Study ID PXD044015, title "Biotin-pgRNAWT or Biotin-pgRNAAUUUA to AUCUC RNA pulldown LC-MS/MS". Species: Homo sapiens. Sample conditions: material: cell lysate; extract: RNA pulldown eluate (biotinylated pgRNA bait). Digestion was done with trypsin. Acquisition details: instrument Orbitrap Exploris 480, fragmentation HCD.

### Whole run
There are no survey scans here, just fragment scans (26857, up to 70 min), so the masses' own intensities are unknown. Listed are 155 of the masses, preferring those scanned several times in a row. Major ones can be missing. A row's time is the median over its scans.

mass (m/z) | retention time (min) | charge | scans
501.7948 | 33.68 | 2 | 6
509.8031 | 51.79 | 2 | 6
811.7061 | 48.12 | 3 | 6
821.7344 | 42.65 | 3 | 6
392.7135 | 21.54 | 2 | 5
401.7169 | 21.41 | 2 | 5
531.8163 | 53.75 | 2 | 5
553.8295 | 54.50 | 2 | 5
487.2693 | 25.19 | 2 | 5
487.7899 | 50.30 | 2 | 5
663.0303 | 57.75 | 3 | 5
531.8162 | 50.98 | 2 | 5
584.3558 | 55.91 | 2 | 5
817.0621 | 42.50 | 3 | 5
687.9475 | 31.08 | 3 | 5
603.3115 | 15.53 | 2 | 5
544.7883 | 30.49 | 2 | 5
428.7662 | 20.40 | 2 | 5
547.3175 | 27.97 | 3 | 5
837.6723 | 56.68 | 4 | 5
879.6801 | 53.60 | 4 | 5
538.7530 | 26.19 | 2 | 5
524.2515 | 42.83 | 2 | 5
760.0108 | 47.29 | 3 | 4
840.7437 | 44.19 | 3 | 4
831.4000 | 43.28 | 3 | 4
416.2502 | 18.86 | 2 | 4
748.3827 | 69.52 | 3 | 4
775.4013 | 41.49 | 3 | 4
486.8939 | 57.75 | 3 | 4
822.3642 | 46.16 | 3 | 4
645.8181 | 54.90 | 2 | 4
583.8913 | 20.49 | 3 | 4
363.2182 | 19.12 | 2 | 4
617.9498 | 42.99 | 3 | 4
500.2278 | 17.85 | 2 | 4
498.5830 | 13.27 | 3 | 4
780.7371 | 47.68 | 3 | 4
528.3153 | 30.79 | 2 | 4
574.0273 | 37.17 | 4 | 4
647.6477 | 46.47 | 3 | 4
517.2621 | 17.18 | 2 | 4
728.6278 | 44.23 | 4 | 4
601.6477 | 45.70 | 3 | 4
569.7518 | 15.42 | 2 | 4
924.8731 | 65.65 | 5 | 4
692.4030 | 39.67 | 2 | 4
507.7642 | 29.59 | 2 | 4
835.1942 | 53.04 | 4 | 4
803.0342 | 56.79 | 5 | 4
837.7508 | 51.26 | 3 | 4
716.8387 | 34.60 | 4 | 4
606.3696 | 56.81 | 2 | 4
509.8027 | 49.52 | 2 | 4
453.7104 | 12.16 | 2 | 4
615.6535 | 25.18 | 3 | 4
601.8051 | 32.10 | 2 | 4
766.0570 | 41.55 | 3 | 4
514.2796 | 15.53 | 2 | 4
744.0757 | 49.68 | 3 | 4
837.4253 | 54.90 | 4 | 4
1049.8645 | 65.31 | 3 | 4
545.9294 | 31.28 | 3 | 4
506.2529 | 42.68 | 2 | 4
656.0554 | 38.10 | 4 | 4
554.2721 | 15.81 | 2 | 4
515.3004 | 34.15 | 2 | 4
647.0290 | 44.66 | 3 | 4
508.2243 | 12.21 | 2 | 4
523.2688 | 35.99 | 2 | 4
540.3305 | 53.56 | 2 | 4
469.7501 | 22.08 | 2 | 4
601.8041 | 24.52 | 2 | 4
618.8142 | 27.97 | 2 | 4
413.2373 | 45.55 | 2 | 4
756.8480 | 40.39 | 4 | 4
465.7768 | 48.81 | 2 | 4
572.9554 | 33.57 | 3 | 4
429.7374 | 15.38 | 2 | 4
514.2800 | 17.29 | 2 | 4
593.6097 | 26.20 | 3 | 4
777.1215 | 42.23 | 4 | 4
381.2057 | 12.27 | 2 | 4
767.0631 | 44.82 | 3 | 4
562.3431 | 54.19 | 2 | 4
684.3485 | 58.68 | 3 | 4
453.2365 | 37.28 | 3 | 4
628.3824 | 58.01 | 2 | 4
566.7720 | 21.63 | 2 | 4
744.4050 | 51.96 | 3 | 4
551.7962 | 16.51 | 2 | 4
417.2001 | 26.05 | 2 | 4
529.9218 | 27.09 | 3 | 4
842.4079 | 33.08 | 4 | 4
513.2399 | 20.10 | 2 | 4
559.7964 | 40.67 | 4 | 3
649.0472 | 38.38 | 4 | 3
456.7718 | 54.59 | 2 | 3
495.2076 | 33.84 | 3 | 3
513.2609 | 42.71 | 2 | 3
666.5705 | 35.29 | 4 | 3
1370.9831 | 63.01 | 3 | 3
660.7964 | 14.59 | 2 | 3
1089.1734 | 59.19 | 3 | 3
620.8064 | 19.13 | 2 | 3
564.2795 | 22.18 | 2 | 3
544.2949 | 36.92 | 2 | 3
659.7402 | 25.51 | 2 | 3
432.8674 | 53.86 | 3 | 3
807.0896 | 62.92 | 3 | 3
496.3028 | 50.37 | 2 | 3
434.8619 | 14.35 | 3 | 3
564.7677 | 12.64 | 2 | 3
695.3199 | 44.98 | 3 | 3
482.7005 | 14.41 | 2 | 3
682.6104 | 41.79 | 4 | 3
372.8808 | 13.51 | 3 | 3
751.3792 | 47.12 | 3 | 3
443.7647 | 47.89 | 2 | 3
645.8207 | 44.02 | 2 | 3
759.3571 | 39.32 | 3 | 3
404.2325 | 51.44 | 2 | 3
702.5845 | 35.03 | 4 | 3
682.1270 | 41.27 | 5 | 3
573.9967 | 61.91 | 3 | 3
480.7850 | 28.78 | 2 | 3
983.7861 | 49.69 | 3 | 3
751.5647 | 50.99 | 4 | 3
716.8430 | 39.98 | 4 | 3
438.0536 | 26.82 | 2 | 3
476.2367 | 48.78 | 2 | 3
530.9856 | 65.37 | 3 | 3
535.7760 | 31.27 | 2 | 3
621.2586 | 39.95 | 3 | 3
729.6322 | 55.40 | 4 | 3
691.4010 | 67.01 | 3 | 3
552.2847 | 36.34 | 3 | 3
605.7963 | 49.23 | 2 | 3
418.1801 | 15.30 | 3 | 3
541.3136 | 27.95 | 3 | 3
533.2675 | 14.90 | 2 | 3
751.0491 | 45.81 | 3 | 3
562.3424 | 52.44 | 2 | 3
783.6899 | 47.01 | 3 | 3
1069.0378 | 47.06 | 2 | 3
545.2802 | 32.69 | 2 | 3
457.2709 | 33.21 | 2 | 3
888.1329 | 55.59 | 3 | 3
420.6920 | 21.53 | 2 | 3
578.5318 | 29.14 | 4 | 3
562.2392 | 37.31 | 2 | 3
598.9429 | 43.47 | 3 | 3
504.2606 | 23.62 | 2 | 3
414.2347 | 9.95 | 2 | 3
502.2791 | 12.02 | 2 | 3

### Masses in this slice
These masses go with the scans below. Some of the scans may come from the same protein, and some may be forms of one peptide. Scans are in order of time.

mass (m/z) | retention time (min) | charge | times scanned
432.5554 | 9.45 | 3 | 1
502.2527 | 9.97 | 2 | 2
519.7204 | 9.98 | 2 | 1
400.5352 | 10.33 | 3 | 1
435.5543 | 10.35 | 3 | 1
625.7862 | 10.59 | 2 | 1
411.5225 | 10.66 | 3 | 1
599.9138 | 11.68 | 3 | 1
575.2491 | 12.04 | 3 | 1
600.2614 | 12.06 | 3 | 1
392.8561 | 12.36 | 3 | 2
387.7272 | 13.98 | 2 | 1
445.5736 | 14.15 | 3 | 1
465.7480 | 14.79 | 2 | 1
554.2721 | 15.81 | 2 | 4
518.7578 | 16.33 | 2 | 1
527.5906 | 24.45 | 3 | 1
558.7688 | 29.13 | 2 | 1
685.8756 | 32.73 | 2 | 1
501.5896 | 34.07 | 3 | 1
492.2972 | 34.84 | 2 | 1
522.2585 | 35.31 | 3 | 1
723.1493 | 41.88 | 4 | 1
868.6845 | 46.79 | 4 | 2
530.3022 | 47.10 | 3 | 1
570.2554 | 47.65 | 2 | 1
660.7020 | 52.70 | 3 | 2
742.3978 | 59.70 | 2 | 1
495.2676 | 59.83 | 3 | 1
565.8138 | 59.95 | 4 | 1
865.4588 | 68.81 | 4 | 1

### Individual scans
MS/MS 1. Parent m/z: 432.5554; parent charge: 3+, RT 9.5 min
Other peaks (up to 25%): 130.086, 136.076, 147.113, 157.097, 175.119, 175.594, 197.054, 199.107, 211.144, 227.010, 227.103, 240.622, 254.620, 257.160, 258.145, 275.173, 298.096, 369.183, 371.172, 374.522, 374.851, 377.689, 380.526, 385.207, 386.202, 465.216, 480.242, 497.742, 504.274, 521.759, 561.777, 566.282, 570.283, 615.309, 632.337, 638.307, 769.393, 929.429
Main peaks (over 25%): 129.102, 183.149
Peak identities: [(129.102, "a2"), (130.086, "y1-NH3"), (147.113, "y1"), (157.097, "b2"), (183.149, "PI-CO internal"), (211.144, "PI internal"), (257.160, "y2-H2O"), (258.145, "y2-NH3"), (275.173, "y2"), (298.096, "C(cam)H internal"), (371.172, "PIC(cam) internal"), (380.526, "y9+++"), (385.207, "y6++"), (386.202, "y3-NH3"), (465.216, "y7++"), (504.274, "y4"), (521.759, "y8++"), (561.777, "y9-NH3++"), (566.282, "b10-H2O++"), (570.283, "y9++"), (615.309, "y5-NH3"), (632.337, "y5"), (769.393, "y6"), (929.429, "y7")]
Best hit: GVPIC(cam)HQTQQK (99%)

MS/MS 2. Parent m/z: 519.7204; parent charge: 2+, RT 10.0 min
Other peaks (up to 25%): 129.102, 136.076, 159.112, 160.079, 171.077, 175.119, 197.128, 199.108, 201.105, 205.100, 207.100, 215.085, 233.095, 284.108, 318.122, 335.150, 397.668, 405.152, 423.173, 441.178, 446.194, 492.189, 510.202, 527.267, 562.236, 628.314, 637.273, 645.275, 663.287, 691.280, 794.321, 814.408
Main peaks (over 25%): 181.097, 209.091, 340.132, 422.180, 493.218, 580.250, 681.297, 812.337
Peak identities: [(175.119, "y1"), (199.108, "a2"), (205.100, "MT-CO internal"), (209.091, "b2-H2O"), (215.085, "MT-H2O internal"), (233.095, "MT internal"), (318.122, "y2-NH3"), (335.150, "y2"), (340.132, "b3-H2O"), (397.668, "y7-H2O++"), (405.152, "y3-NH3"), (422.180, "y3"), (441.178, "b4-H2O"), (446.194, "y8-H2O++"), (493.218, "y4"), (562.236, "y5-H2O"), (580.250, "y5"), (663.287, "y6-H2O"), (681.297, "y6"), (794.321, "y7-H2O"), (812.337, "y7")]
Best hit: EPMTSASC(cam)R (99%)

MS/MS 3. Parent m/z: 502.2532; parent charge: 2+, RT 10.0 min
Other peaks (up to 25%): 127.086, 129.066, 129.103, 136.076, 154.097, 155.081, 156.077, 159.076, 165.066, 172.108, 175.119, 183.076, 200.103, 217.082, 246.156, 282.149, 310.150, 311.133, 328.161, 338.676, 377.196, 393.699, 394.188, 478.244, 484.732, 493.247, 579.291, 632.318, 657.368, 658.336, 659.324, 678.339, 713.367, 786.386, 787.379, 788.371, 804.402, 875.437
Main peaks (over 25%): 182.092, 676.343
Peak identities: [(172.108, "a2"), (175.119, "y1"), (182.092, "b2-H2O"), (183.076, "b2-NH3"), (200.103, "b2"), (246.156, "y2"), (310.150, "b3-H2O"), (311.133, "b3-NH3"), (328.161, "b3"), (338.676, "y6++"), (377.196, "y3"), (393.699, "y7-H2O++"), (394.188, "y7-NH3++"), (478.244, "y4"), (493.247, "parent-H2O++"), (579.291, "y5"), (658.336, "y6-H2O"), (659.324, "y6-NH3"), (676.343, "y6"), (786.386, "y7-H2O"), (787.379, "y7-NH3"), (804.402, "y7"), (875.437, "y8")]
Best hit: QAQPTTMAR (99%)

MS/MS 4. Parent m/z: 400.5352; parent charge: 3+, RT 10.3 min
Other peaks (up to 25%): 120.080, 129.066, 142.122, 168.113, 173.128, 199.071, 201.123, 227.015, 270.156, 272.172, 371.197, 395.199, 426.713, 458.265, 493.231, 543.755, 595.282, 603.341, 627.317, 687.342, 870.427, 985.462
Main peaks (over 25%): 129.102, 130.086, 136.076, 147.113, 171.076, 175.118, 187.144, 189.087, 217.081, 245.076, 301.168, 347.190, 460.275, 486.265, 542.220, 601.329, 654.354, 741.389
Peak identities: [(129.102, "y1-H2O"), (130.086, "y1-NH3"), (147.113, "y1"), (187.144, "a2"), (347.190, "y3"), (371.197, "y7++"), (395.199, "SGHL internal"), (426.713, "y8-H2O++"), (460.275, "y4"), (493.231, "y9++"), (543.755, "y10++"), (654.354, "y6"), (741.389, "y7"), (870.427, "y8"), (985.462, "y9")]
Best hit: ITDESGHLAEK (99%)

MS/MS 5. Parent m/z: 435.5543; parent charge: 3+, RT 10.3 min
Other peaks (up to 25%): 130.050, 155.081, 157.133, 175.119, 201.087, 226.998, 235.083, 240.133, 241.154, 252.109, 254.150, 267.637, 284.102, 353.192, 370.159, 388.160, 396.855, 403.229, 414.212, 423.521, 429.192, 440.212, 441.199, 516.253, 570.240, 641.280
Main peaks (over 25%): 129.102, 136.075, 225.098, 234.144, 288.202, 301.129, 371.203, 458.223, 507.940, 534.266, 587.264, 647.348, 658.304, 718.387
Peak identities: [(129.102, "y1-H2O"), (136.075, "Y immonium"), (201.087, "EA internal"), (225.098, "HS internal"), (234.144, "y2"), (240.133, "b2-H2O"), (267.637, "y4++"), (301.129, "YH internal"), (353.192, "y3-H2O"), (370.159, "b3-NH3"), (371.203, "y3"), (388.160, "YHS internal"), (414.212, "LYH internal"), (440.212, "b4-H2O"), (441.199, "b4-NH3"), (458.223, "b4"), (516.253, "y4-H2O"), (534.266, "y4"), (570.240, "b5-NH3"), (587.264, "b5"), (641.280, "b6-NH3"), (647.348, "y5"), (658.304, "b6"), (718.387, "y6")]
Best hit: KEEAEALYHSK (99%)

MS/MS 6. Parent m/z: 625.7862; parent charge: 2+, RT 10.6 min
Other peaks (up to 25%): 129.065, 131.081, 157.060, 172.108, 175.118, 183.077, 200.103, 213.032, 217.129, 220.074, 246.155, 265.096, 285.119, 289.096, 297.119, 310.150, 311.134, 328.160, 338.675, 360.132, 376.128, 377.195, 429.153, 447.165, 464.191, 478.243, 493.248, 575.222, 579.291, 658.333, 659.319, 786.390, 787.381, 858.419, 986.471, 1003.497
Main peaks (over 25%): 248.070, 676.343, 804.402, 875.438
Relative to scan 3, this peptide measures about 247.07 Da heavier. Shared peaks include that scan's y2, y3, y4, y5, y6, y6++, y7 and y8. Shifted by that mass: that scan's b2 to 447.165 (b4 here), b3 to 575.222 (b5 here).
Peak identities: [(172.108, "QA-CO internal"), (175.118, "y1"), (200.103, "QA internal"), (220.074, "a2"), (246.155, "y2"), (248.070, "b2"), (289.096, "C(cam)Q internal"), (328.160, "QAQ internal"), (338.675, "y6++"), (360.132, "C(cam)QA internal"), (376.128, "b3"), (377.195, "y3"), (429.153, "b4-H2O"), (447.165, "b4"), (478.243, "y4"), (493.248, "y9-H2O++"), (575.222, "b5"), (579.291, "y5"), (658.333, "y6-H2O"), (659.319, "y6-NH3"), (676.343, "y6"), (786.390, "y7-H2O"), (787.381, "y7-NH3"), (804.402, "y7"), (858.419, "y8-NH3"), (875.438, "y8"), (986.471, "y9-NH3"), (1003.497, "y9")]
Best hit: SC(cam)QAQPTTMAR (99%)

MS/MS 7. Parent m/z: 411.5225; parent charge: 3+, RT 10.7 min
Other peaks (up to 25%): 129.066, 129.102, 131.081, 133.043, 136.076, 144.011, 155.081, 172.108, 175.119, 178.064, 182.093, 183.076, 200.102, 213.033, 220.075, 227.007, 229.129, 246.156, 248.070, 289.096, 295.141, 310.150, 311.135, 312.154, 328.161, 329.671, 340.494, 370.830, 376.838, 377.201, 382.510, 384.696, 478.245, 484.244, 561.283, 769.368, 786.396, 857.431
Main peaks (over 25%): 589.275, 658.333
Compared with scan 6, this peptide measures about 18.01 Da lighter. Recurring here: scan 6's b2, y1, y2, y3 and y4. Moved by the same mass, divided by the ion's charge: that scan's y5 to 561.283, y6 to 658.333, y6++ to 329.671, y7 to 786.396, y8 to 857.431.
Peak identities: [(133.043, "C(cam) immonium"), (172.108, "QA-CO internal"), (175.119, "y1"), (200.102, "QA internal"), (220.075, "a2"), (229.129, "y2-NH3"), (246.156, "y2"), (248.070, "b2"), (289.096, "C(cam)Q internal"), (328.161, "QAQ internal"), (329.671, "y6++"), (377.201, "y3"), (382.510, "y10+++"), (384.696, "y7-H2O++"), (478.245, "y4"), (484.244, "y9-H2O++"), (561.283, "y5"), (658.333, "y6"), (769.368, "y7-NH3"), (786.396, "y7"), (857.431, "y8")]
Best hit: SC(cam)QAQPT(-h2o)TMAR (85%); alternatively another sequence or form (15%)

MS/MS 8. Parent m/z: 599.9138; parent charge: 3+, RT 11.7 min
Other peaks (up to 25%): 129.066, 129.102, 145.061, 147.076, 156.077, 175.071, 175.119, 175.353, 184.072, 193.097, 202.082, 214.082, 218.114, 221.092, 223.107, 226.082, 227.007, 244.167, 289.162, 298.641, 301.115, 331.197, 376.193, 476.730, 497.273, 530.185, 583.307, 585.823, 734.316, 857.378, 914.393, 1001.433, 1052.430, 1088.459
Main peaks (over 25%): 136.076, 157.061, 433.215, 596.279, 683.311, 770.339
Peak identities: [(136.076, "Y immonium"), (145.061, "SG internal"), (147.076, "SS-CO internal"), (157.061, "SS-H2O internal"), (175.071, "SS internal"), (175.119, "y1"), (184.072, "b2-H2O"), (193.097, "GY-CO internal"), (202.082, "b2"), (221.092, "GY internal"), (289.162, "y3"), (298.641, "y6++"), (376.193, "y4"), (433.215, "y5"), (596.279, "y6"), (683.311, "y7"), (770.339, "y8"), (857.378, "y9"), (914.393, "y10"), (1001.433, "y11"), (1088.459, "y12")]
Best hit: (cam)-GSSSGGGYSSGSSSYGSGGR (30%); alternatively another sequence or form (70%)

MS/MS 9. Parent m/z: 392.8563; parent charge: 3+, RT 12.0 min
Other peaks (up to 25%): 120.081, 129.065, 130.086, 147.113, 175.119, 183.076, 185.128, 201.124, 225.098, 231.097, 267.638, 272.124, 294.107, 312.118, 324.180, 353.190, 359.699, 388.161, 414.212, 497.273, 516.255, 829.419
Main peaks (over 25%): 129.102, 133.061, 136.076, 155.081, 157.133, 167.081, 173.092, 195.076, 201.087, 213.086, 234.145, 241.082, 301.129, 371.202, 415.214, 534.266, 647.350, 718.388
Relative to scan 5, the neutral mass is about 128.09 Da lighter. Shared peaks include that scan's y2, y3, y4, y4++, y5 and y6.
Peak identities: [(129.102, "y1-H2O"), (130.086, "y1-NH3"), (136.076, "Y immonium"), (147.113, "y1"), (157.133, "AL-CO internal"), (173.092, "EA-CO internal"), (183.076, "EA-H2O internal"), (185.128, "AL internal"), (201.087, "EA internal"), (225.098, "HS internal"), (231.097, "a2"), (234.145, "y2"), (241.082, "b2-H2O"), (267.638, "y4++"), (272.124, "AEA internal"), (301.129, "YH internal"), (312.118, "b3-H2O"), (324.180, "y5++"), (353.190, "y3-H2O"), (359.699, "y6++"), (371.202, "y3"), (388.161, "YHS internal"), (414.212, "LYH internal"), (415.214, "y7-H2O++"), (516.255, "y4-H2O"), (534.266, "y4"), (647.350, "y5"), (718.388, "y6"), (829.419, "y7-H2O")]
Best hit: EEAEALYHSK (99%)

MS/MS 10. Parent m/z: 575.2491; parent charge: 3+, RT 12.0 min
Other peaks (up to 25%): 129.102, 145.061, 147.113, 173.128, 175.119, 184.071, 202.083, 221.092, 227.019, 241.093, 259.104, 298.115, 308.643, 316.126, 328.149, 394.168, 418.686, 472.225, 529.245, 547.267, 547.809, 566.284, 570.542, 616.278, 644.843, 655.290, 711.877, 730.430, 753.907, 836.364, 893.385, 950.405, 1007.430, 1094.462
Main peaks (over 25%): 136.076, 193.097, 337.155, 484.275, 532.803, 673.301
Peak identities: [(136.076, "Y immonium"), (145.061, "GS internal"), (175.119, "y1"), (184.071, "b3-H2O"), (193.097, "GY-CO internal"), (202.083, "b3"), (221.092, "GY internal"), (241.093, "b4-H2O"), (259.104, "b4"), (298.115, "b5-H2O"), (308.643, "y8++"), (316.126, "b5"), (328.149, "y9-H2O++"), (337.155, "y9++"), (418.686, "y10++"), (472.225, "y6"), (529.245, "y7"), (616.278, "y8"), (655.290, "y9-H2O"), (673.301, "y9"), (836.364, "y10"), (893.385, "y11"), (950.405, "y12"), (1007.430, "y13"), (1094.462, "y14")]
Best hit: GGSGGGGSISGGGYGSGGGS(-h2o)GGR (80%); alternatively another sequence or form (20%)

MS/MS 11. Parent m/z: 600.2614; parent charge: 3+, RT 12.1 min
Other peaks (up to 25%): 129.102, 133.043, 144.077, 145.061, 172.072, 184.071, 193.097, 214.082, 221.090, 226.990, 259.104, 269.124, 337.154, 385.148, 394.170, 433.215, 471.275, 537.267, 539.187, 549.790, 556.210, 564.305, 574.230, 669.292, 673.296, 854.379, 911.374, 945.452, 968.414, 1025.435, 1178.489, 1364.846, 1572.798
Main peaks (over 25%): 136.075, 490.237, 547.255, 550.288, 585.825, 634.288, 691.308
Peak identities: [(136.075, "Y immonium"), (144.077, "a2"), (145.061, "GS internal"), (172.072, "b2"), (193.097, "GY-CO internal"), (221.090, "GY internal"), (259.104, "b3"), (337.154, "y9-H2O++"), (433.215, "y5"), (490.237, "y6"), (547.255, "y7"), (556.210, "b8-H2O"), (574.230, "b8"), (634.288, "y8"), (669.292, "b9-H2O"), (673.296, "y9-H2O"), (691.308, "y9"), (854.379, "y10"), (968.414, "y12"), (1025.435, "y13")]
Best hit: (cam)-GGSGGGGSISGGGYGSGGGSGGR (65%); alternatively another sequence or form (35%)

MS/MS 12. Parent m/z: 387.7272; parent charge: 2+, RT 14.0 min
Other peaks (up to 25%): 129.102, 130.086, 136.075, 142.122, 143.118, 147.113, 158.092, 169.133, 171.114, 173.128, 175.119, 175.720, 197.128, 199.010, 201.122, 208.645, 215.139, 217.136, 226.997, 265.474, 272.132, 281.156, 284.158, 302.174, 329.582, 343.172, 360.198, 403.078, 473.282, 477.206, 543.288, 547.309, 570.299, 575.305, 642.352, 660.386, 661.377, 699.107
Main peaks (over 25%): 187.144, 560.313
Peak identities: [(158.092, "y1-NH3"), (173.128, "LS-CO internal"), (175.119, "y1"), (187.144, "a2"), (197.128, "b2-H2O"), (201.122, "LS internal"), (215.139, "b2"), (272.132, "y2-NH3"), (284.158, "b3-H2O"), (302.174, "b3"), (343.172, "y3-NH3"), (360.198, "y3"), (473.282, "y4"), (543.288, "y5-NH3"), (560.313, "y5")]
Best hit: TLSIANR (95%)

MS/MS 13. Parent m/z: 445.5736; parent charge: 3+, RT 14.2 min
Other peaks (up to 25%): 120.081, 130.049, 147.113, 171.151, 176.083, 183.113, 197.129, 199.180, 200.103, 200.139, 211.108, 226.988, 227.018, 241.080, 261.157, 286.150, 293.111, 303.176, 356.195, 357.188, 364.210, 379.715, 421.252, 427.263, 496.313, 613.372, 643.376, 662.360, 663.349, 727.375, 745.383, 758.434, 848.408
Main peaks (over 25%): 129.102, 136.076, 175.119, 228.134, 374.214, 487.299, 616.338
Peak identities: [(136.076, "Y immonium"), (175.119, "y1"), (200.103, "AQ internal"), (200.139, "KA internal"), (286.150, "y2-NH3"), (293.111, "YE internal"), (303.176, "y2"), (357.188, "y3-NH3"), (374.214, "y3"), (427.263, "b4"), (487.299, "y4"), (616.338, "y5"), (727.375, "y6-H2O"), (745.383, "y6"), (848.408, "b7")]
Best hit: VKAQYEEIAQR (98%)

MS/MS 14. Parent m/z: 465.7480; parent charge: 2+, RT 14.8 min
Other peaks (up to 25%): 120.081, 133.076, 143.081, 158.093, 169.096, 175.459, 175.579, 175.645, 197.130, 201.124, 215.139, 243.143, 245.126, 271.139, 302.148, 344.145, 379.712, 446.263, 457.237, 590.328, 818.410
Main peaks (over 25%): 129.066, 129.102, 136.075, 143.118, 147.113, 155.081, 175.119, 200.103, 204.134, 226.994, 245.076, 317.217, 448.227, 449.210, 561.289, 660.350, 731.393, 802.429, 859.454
Peak identities: [(129.066, "b2"), (129.102, "y1-H2O"), (143.081, "AA internal"), (147.113, "y1"), (200.103, "b3"), (204.134, "y2"), (243.143, "a4"), (245.076, "DE internal"), (271.139, "b4"), (317.217, "y3"), (344.145, "VDE internal"), (446.263, "y4"), (457.237, "parent-NH3++"), (561.289, "y5"), (660.350, "y6"), (731.393, "y7"), (802.429, "y8"), (859.454, "y9")]
Best hit: AGAAVDELGK (99%)

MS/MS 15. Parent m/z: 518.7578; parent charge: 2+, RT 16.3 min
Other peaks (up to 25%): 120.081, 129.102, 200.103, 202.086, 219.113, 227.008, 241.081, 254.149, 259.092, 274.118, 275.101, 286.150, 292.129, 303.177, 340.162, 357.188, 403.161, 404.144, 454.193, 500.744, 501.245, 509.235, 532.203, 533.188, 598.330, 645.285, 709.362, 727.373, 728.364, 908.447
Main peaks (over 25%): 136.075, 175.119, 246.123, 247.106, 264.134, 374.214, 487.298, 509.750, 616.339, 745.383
Against scan 13, the neutral mass is about 298.20 Da lighter. Recurring here: that scan's y1, y2, y3, y4, y5 and y6.
Peak identities: [(136.075, "Y immonium"), (175.119, "y1"), (200.103, "AQ internal"), (241.081, "EE-H2O internal"), (259.092, "EE internal"), (264.134, "a2"), (274.118, "b2-H2O"), (275.101, "b2-NH3"), (286.150, "y2-NH3"), (292.129, "b2"), (303.177, "y2"), (357.188, "y3-NH3"), (374.214, "y3"), (403.161, "b3-H2O"), (404.144, "b3-NH3"), (487.298, "y4"), (509.750, "parent-H2O++"), (532.203, "b4-H2O"), (533.188, "b4-NH3"), (598.330, "y5-H2O"), (616.339, "y5"), (645.285, "b5-H2O"), (727.373, "y6-H2O"), (745.383, "y6"), (908.447, "y7")]
Best hit: QYEEIAQR (99%)

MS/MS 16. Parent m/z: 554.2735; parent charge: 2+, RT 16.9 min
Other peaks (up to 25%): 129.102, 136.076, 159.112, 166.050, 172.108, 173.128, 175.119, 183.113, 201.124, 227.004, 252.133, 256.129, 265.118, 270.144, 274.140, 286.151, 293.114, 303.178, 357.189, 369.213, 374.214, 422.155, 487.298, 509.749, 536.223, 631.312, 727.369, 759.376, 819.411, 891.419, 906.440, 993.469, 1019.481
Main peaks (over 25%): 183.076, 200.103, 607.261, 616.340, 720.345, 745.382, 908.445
Against scan 15, this peptide measures about 71.03 Da heavier. Recurring here: that scan's y1, y2, y3, y4, y5, y6 and y7.
Peak identities: [(136.076, "Y immonium"), (172.108, "a2"), (175.119, "y1"), (183.076, "b2-NH3"), (200.103, "b2"), (265.118, "YE-CO internal"), (286.151, "y2-NH3"), (293.114, "YE internal"), (303.178, "y2"), (357.189, "y3-NH3"), (374.214, "y3"), (422.155, "YEE internal"), (487.298, "y4"), (509.749, "y8-H2O++"), (616.340, "y5"), (727.369, "y6-H2O"), (745.382, "y6"), (891.419, "y7-NH3"), (908.445, "y7"), (1019.481, "y8-NH3")]
Best hit: AQYEEIAQR (99%)
Likely interfering peptide: ISSVLAGGSC(cam)R, charge 2, m/z 553.78; its peaks: b2 201.124, y5 536.223, y6 607.261, y7 720.345, y8 819.411, y9 906.440

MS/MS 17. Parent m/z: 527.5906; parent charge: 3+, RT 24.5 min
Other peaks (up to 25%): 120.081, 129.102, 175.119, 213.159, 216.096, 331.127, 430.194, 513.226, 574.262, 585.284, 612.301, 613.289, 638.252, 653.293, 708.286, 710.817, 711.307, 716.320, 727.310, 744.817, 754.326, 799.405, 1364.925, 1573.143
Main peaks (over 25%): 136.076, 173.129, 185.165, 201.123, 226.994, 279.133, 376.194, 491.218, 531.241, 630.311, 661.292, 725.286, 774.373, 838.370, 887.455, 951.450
Peak identities: [(173.129, "a2"), (175.119, "y1"), (185.165, "VI-CO internal"), (201.123, "b2"), (213.159, "VI internal"), (216.096, "TN internal"), (331.127, "DTN internal"), (376.194, "y3"), (430.194, "DTNV internal"), (491.218, "y4"), (513.226, "b5-H2O"), (531.241, "b5"), (612.301, "b6-H2O"), (613.289, "b6-NH3"), (630.311, "b6"), (638.252, "y5"), (661.292, "y6-CH4SO"), (725.286, "y6"), (774.373, "y7-CH4SO"), (838.370, "y7"), (887.455, "y8-CH4SO"), (951.450, "y8")]
Best hit: VTDTNVILSM(ox)DNSR (99%)

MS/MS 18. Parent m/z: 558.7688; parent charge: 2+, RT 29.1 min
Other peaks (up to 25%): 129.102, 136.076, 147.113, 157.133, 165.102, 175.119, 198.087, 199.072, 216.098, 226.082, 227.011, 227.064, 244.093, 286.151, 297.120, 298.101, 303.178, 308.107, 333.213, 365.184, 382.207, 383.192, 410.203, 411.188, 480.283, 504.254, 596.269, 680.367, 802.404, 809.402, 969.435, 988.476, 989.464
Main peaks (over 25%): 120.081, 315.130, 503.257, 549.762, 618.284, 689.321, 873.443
Peak identities: [(175.119, "y1"), (216.098, "a2"), (226.082, "b2-H2O"), (227.064, "b2-NH3"), (244.093, "b2"), (286.151, "y2-NH3"), (297.120, "b3-H2O"), (298.101, "b3-NH3"), (303.178, "y2"), (315.130, "b3"), (410.203, "b4-H2O"), (411.188, "b4-NH3"), (503.257, "y4"), (549.762, "parent-H2O++"), (596.269, "b6-H2O"), (618.284, "y5"), (689.321, "y6"), (802.404, "y7"), (873.443, "y8"), (988.476, "y9")]
Best hit: QDAIADAEQR (99%)

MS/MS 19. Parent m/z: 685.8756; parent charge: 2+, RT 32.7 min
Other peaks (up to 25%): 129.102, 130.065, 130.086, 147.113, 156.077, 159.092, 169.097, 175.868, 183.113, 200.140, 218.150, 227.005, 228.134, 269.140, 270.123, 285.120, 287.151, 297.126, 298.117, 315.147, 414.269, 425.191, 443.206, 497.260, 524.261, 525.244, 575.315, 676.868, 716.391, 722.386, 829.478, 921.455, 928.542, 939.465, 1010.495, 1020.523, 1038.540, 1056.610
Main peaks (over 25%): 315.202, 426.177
Peak identities: [(129.102, "y1-H2O"), (130.086, "y1-NH3"), (147.113, "y1"), (159.092, "W immonium"), (169.097, "PA internal"), (200.140, "y2-H2O"), (218.150, "y2"), (228.134, "QV internal"), (287.151, "a2"), (298.117, "b2-NH3"), (315.147, "b2"), (315.202, "y3"), (414.269, "y4"), (425.191, "b3-H2O"), (426.177, "b3-NH3"), (443.206, "b3"), (524.261, "b4-H2O"), (525.244, "b4-NH3"), (676.868, "parent-H2O++"), (716.391, "y7"), (829.478, "y8"), (928.542, "y9"), (939.465, "b8-H2O"), (1038.540, "b9-H2O"), (1056.610, "y10")]
Best hit: QWQVLSNTVPAK (99%)

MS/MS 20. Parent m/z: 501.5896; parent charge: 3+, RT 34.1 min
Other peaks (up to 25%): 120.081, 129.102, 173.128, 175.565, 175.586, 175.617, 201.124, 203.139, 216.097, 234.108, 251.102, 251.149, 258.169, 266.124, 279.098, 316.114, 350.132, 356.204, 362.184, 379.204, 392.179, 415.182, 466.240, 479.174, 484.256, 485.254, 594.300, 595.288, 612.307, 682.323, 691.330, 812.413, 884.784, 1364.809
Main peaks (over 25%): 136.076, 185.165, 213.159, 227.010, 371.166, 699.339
Peak identities: [(136.076, "Y immonium"), (173.128, "IS-CO internal"), (185.165, "a2"), (201.124, "IS internal"), (213.159, "b2"), (216.097, "y2-H2O"), (234.108, "y2"), (251.102, "YD-CO internal"), (251.149, "IH internal"), (266.124, "HQ internal"), (279.098, "YD internal"), (316.114, "DAE internal"), (350.132, "YDA internal"), (371.166, "y3"), (392.179, "LYD internal"), (466.240, "y4-H2O"), (479.174, "YDAE internal"), (484.256, "y4"), (594.300, "y5-H2O"), (595.288, "y5-NH3"), (612.307, "y5"), (682.323, "y6-NH3"), (691.330, "b6"), (699.339, "y6"), (812.413, "y7")]
Best hit: VLYDAEISQIHQS (99%)

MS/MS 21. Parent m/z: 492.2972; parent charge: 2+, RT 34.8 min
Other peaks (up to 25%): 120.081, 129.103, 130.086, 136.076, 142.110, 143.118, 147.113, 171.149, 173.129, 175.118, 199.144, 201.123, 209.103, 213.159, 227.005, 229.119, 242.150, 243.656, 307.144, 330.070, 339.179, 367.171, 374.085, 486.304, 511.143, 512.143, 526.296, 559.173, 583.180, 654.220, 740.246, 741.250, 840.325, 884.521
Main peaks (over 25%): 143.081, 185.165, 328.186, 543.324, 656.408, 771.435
Peak identities: [(175.118, "y1"), (185.165, "a2"), (201.123, "LD-CO internal"), (213.159, "b2"), (229.119, "LD internal"), (243.656, "y4++"), (328.186, "b3"), (486.304, "y4"), (526.296, "y5-NH3"), (543.324, "y5"), (656.408, "y6"), (771.435, "y7"), (884.521, "y8")]
Best hit: VLDLGPITR (99%)

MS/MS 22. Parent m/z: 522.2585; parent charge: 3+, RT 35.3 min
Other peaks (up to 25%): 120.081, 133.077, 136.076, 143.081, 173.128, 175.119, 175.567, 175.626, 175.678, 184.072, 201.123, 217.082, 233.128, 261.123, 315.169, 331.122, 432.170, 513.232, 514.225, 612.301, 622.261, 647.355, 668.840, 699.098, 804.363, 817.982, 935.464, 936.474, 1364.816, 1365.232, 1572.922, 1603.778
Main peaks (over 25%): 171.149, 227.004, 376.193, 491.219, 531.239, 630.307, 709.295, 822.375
Relative to scan 17, this peptide measures about 16.00 Da lighter. Recurring here: that scan's b2, b5, b6, y1, y3 and y4. Shifted by that mass: scan 17's y5 to 622.261, y6 to 709.295, y7 to 822.375, y8 to 935.464.
Peak identities: [(173.128, "a2"), (175.119, "y1"), (201.123, "b2"), (217.082, "TD internal"), (331.122, "DTN internal"), (376.193, "y3"), (432.170, "TDTN internal"), (491.219, "y4"), (513.232, "b5-H2O"), (531.239, "b5"), (612.301, "b6-H2O"), (622.261, "y5"), (630.307, "b6"), (709.295, "y6"), (804.363, "y7-H2O"), (822.375, "y7"), (935.464, "y8"), (936.474, "y8 M+1")]
Best hit: VTDTNVILSMDNSR (99%)

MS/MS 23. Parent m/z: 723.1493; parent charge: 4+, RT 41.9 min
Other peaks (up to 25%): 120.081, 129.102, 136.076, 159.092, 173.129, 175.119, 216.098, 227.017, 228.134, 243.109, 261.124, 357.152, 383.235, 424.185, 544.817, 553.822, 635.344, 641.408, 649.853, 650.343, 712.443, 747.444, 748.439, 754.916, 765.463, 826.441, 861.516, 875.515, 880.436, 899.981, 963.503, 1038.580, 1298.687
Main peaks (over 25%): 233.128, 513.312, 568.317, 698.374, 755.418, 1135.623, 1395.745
Peak identities: [(120.081, "F immonium"), (136.076, "Y immonium"), (175.119, "y1"), (228.134, "IN internal"), (233.128, "b4-NH3++"), (243.109, "NQ internal"), (261.124, "PY internal"), (357.152, "NNQ internal"), (383.235, "b7++"), (424.185, "YPY internal"), (513.312, "y5"), (544.817, "b10-H2O++"), (553.822, "b10++"), (568.317, "y10++"), (635.344, "b6-NH3"), (641.408, "y6"), (649.853, "y11++"), (698.374, "y12++"), (712.443, "y7"), (747.444, "b7-H2O"), (748.439, "b7-NH3"), (754.916, "y13++"), (755.418, "y13++ M+1"), (765.463, "b7"), (861.516, "b8-NH3"), (875.515, "y8"), (1038.580, "y9"), (1135.623, "y10"), (1298.687, "y11"), (1395.745, "y12")]
Best hit: QQKPVALINNQFLPYPYYAKPAAVR (99%)

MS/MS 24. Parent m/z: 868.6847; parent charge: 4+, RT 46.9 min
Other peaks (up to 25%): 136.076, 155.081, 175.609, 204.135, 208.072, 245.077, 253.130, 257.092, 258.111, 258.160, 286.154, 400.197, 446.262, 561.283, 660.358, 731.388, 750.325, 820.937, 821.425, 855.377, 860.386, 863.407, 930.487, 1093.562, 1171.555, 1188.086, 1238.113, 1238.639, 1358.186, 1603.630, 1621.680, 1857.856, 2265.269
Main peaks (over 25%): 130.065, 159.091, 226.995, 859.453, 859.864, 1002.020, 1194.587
Against scan 14, the neutral mass is about 2541.23 Da heavier. Recurring here: scan 14's y2, y4, y5, y6, y7 and y9.
Peak identities: [(136.076, "Y immonium"), (155.081, "GP internal"), (159.091, "W immonium"), (204.135, "y2"), (245.077, "DE internal"), (258.111, "QE internal"), (446.262, "y4"), (561.283, "y5"), (660.358, "y6"), (731.388, "y7"), (820.937, "y16++"), (859.453, "y9"), (930.487, "y10"), (1002.020, "y19++"), (1093.562, "y11"), (1188.086, "y22++"), (1194.587, "y12")]
Best hit: WSGPLSLQEVDEQPQHPLHVTYAGAAVDELGK (90%)

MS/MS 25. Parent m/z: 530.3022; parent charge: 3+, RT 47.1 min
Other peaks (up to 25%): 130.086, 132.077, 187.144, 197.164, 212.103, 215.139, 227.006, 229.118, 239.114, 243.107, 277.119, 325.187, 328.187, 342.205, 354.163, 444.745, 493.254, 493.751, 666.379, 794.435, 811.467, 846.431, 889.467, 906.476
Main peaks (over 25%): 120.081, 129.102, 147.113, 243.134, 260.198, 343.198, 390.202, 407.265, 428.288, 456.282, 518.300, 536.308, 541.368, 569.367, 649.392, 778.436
Peak identities: [(120.081, "F immonium"), (129.102, "y1-H2O"), (130.086, "y1-NH3"), (147.113, "y1"), (215.139, "EI-CO internal"), (229.118, "DL internal"), (243.107, "NQ internal"), (243.134, "EI internal"), (260.198, "y2"), (277.119, "EF internal"), (325.187, "b3-H2O"), (328.187, "VDL internal"), (342.205, "b6++"), (343.198, "b3"), (390.202, "IEF internal"), (407.265, "y3"), (428.288, "a4"), (444.745, "y7-H2O++"), (456.282, "b4"), (518.300, "y4-H2O"), (536.308, "y4"), (541.368, "a5"), (569.367, "b5"), (649.392, "y5"), (666.379, "b6-NH3"), (778.436, "y6"), (794.435, "b7-NH3"), (811.467, "b7"), (889.467, "y7-NH3")]
Best hit: KVDLLNQEIEFLK (99%)

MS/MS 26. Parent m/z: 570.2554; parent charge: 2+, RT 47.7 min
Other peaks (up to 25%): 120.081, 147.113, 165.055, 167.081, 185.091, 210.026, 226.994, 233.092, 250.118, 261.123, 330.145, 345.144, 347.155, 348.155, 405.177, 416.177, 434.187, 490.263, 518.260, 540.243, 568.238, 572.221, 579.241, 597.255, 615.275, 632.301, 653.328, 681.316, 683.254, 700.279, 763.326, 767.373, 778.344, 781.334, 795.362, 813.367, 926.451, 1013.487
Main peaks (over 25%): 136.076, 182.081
Peak identities: [(136.076, "Y immonium"), (167.081, "PS-H2O internal"), (182.081, "y1"), (185.091, "PS internal"), (261.123, "b2"), (330.145, "b3-H2O"), (345.144, "y2"), (348.155, "b3"), (405.177, "PSYG internal"), (518.260, "PSYGL internal"), (540.243, "a5"), (568.238, "b5"), (632.301, "PSYGLN internal"), (653.328, "a6"), (681.316, "b6"), (767.373, "a7"), (778.344, "b7-NH3"), (795.362, "b7")]
Best hit: YPSYGLNYY (99%)

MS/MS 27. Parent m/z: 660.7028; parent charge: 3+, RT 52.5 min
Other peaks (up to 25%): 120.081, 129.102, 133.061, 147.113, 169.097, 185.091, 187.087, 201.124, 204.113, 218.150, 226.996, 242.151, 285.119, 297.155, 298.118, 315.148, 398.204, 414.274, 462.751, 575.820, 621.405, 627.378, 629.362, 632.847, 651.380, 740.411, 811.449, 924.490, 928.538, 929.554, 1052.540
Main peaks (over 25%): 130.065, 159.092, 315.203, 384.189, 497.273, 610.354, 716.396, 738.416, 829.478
Against scan 19, this peptide measures about 609.35 Da heavier. Shared peaks include that scan's y1, y2, y3, y4, y7, y8 and y9. Shifted by that mass: scan 19's b2 to 924.490 (b8 here), b3 to 1052.540 (b9 here).
Peak identities: [(129.102, "y1-H2O"), (147.113, "y1"), (159.092, "W immonium"), (169.097, "PA internal"), (185.091, "b2"), (201.124, "y2-NH3"), (218.150, "y2"), (242.151, "QI internal"), (297.155, "PAQ internal"), (315.203, "y3"), (384.189, "b4"), (414.274, "y4"), (497.273, "b5"), (610.354, "b6"), (629.362, "y6"), (651.380, "PAQILQ internal"), (716.396, "y7"), (738.416, "b7"), (829.478, "y8"), (924.490, "b8"), (928.538, "y9"), (1052.540, "b9")]
Best hit: SPAQILQWQVLSNTVPAK (98%)

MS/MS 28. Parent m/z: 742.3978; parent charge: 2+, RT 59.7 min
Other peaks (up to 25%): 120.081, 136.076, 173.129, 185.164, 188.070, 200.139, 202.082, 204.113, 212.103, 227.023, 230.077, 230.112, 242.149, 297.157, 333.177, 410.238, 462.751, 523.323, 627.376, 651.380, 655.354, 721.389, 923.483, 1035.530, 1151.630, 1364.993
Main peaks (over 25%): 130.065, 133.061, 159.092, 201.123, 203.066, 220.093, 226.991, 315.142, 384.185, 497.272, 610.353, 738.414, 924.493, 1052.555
Against scan 27, this peptide measures about 496.31 Da lighter. The peaks in common include scan 27's b4, b5, b6, b7, b8 and b9. Moved by the same mass: that scan's y6 to 133.061 (y1 here), y7 to 220.093 (y2 here), y8 to 333.177 (y3 here).
Peak identities: [(133.061, "y1"), (159.092, "W immonium"), (173.129, "LS-CO internal"), (201.123, "LS internal"), (202.082, "y2-H2O"), (203.066, "y2-NH3"), (220.093, "y2"), (242.149, "QI internal"), (297.157, "PAQ internal"), (333.177, "y3"), (384.185, "b4"), (410.238, "PAQI internal"), (497.272, "b5"), (523.323, "PAQIL internal"), (610.353, "b6"), (651.380, "PAQILQ internal"), (721.389, "b7-NH3"), (738.414, "b7"), (924.493, "b8"), (1035.530, "b9-NH3"), (1052.555, "b9"), (1151.630, "b10")]
Best hit: SPAQILQWQVLSN (99%)

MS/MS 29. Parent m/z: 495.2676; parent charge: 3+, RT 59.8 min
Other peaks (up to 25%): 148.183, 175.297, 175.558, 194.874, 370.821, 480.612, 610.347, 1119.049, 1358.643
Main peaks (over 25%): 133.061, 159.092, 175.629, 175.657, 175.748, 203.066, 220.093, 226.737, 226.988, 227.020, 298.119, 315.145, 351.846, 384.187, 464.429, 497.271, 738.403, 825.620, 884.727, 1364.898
The same neutral mass as scan 28, in a different charge state and at about the same time. Recurring here: that scan's b4, b5, b6, b7, y1 and y2.
Peak identities: [(133.061, "y1"), (159.092, "W immonium"), (203.066, "y2-NH3"), (220.093, "y2"), (384.187, "b4"), (497.271, "b5"), (610.347, "b6"), (738.403, "b7")]
Best hit: SPAQILQWQVLSN (99%)

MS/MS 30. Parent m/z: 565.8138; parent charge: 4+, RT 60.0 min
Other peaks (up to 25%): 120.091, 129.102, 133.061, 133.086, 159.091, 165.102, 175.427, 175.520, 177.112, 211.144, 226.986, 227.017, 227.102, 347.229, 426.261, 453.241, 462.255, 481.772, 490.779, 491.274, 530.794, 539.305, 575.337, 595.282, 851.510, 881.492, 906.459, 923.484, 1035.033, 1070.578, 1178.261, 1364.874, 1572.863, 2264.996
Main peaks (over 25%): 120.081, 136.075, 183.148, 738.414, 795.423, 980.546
Peak identities: [(120.081, "F immonium"), (129.102, "a2"), (136.075, "Y immonium"), (183.148, "PI-CO internal"), (211.144, "PI internal"), (227.102, "EP internal"), (347.229, "y3"), (426.261, "b8++"), (453.241, "y8-H2O++"), (462.255, "y4"), (481.772, "b9-H2O++"), (490.779, "b9++"), (530.794, "b10-NH3++"), (539.305, "b10++"), (575.337, "y5"), (738.414, "b7"), (795.423, "y7"), (851.510, "b8"), (906.459, "y8-NH3"), (923.484, "y8"), (980.546, "b9")]
Best hit: VGTRPINLEPIFQGYIDSLK (90%)

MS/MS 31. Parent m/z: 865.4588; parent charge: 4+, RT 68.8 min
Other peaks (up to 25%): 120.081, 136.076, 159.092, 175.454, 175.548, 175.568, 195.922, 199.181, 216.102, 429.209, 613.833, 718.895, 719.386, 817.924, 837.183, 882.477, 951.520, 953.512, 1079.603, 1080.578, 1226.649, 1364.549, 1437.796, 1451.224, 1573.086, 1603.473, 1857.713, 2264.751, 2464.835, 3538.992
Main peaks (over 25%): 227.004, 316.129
Peak identities: [(120.081, "F immonium"), (136.076, "Y immonium"), (159.092, "W immonium"), (316.129, "b2"), (429.209, "b3"), (613.833, "y10++"), (718.895, "y12++"), (951.520, "y8"), (953.512, "y16++"), (1079.603, "y9"), (1226.649, "y10")]
Best hit: WELLQQMNVGTRPINLEPIFQGYIDSLKR (90%)

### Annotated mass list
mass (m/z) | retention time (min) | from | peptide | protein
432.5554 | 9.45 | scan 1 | GVPIC(cam)HQTQQK | LORICRIN
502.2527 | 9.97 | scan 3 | QAQPTTMAR | CSN3 of Bos taurus, a contaminant
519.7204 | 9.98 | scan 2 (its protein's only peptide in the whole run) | EPMTSASC(cam)R | SLURP1 (rests on one peptide)
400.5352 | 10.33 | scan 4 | ITDESGHLAEK | YLPM1
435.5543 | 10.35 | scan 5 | KEEAEALYHSK | KRT2 (or a close relative), a contaminant
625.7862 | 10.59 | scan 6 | SC(cam)QAQPTTMAR | CSN3 of Bos taurus, a contaminant
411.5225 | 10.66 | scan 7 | SC(cam)QAQPT(-h2o)TMAR | CSN3 of Bos taurus, a contaminant
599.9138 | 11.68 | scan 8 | (cam)-GSSSGGGYSSGSSSYGSGGR (only a guess) | KRT2 (or a close relative), a contaminant, if the peptide is right
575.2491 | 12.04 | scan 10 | GGSGGGGSISGGGYGSGGGS(-h2o)GGR (uncertain) | KRT2 (or a close relative), a contaminant, if the peptide is right
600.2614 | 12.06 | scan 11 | (cam)-GGSGGGGSISGGGYGSGGGSGGR (uncertain) | KRT2 (or a close relative), a contaminant, if the peptide is right
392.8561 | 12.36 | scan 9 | EEAEALYHSK | KRT2 (or a close relative), a contaminant
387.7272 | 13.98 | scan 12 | TLSIANR | SERPINB12 (or a close relative)
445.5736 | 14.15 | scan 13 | VKAQYEEIAQR | KRT2 (or a close relative), a contaminant
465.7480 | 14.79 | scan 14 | AGAAVDELGK | PEBP1
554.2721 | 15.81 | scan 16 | AQYEEIAQR | KRT2 (or a close relative), a contaminant
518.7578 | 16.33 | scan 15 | QYEEIAQR | KRT2 (or a close relative), a contaminant
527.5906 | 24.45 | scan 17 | VTDTNVILSM(ox)DNSR | KRT2 (or a close relative), a contaminant
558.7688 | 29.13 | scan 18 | QDAIADAEQR | KRT2 (or a close relative), a contaminant
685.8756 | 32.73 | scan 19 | QWQVLSNTVPAK | CSN3 of Bos taurus, a contaminant
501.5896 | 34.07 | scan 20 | VLYDAEISQIHQS | KRT2 (or a close relative), a contaminant
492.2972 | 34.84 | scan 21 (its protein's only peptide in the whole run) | VLDLGPITR | GP2 (rests on one peptide)
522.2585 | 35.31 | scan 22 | VTDTNVILSMDNSR | KRT2 (or a close relative), a contaminant
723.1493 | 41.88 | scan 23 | QQKPVALINNQFLPYPYYAKPAAVR | CSN3 of Bos taurus, a contaminant
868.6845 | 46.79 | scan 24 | WSGPLSLQEVDEQPQHPLHVTYAGAAVDELGK | PEBP1
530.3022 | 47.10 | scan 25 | KVDLLNQEIEFLK | KRT2 (or a close relative), a contaminant
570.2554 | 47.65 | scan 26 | YPSYGLNYY | CSN3 of Bos taurus, a contaminant
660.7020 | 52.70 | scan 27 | SPAQILQWQVLSNTVPAK | CSN3 of Bos taurus, a contaminant
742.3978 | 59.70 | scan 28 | SPAQILQWQVLSN | CSN3 of Bos taurus, a contaminant
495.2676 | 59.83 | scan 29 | SPAQILQWQVLSN | CSN3 of Bos taurus, a contaminant
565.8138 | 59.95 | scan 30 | VGTRPINLEPIFQGYIDSLK | KRT2 (or a close relative), a contaminant
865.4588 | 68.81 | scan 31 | WELLQQMNVGTRPINLEPIFQGYIDSLKR | KRT2 (or a close relative), a contaminant

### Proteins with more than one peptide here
- Scans 3, 6, 7, 19, 23, 26, 27, 28 and 29: 7 peptides of Kappa-casein (CSN3, P02668, Bos taurus), a common contaminant. These scans cover residues 56-118 of its 190 residues.
- Scans 5, 9, 13, 15, 16, 17, 18, 20, 22, 25, 30 and 31: 11 peptides of Keratin, type II cytoskeletal 2 epidermal (KRT2, P35908), a common contaminant. These scans cover residues 210-238, 302-341, 352-362, 364-374 and 421-430 of its 639 residues. 3 of the peptides could also come from a close relative. Scans 8, 10 and 11 may belong here too.
- Scans 14 and 24: 2 peptides of Phosphatidylethanolamine-binding protein 1 (PEBP1, P30086). These scans cover residues 8-39 of its 187 residues.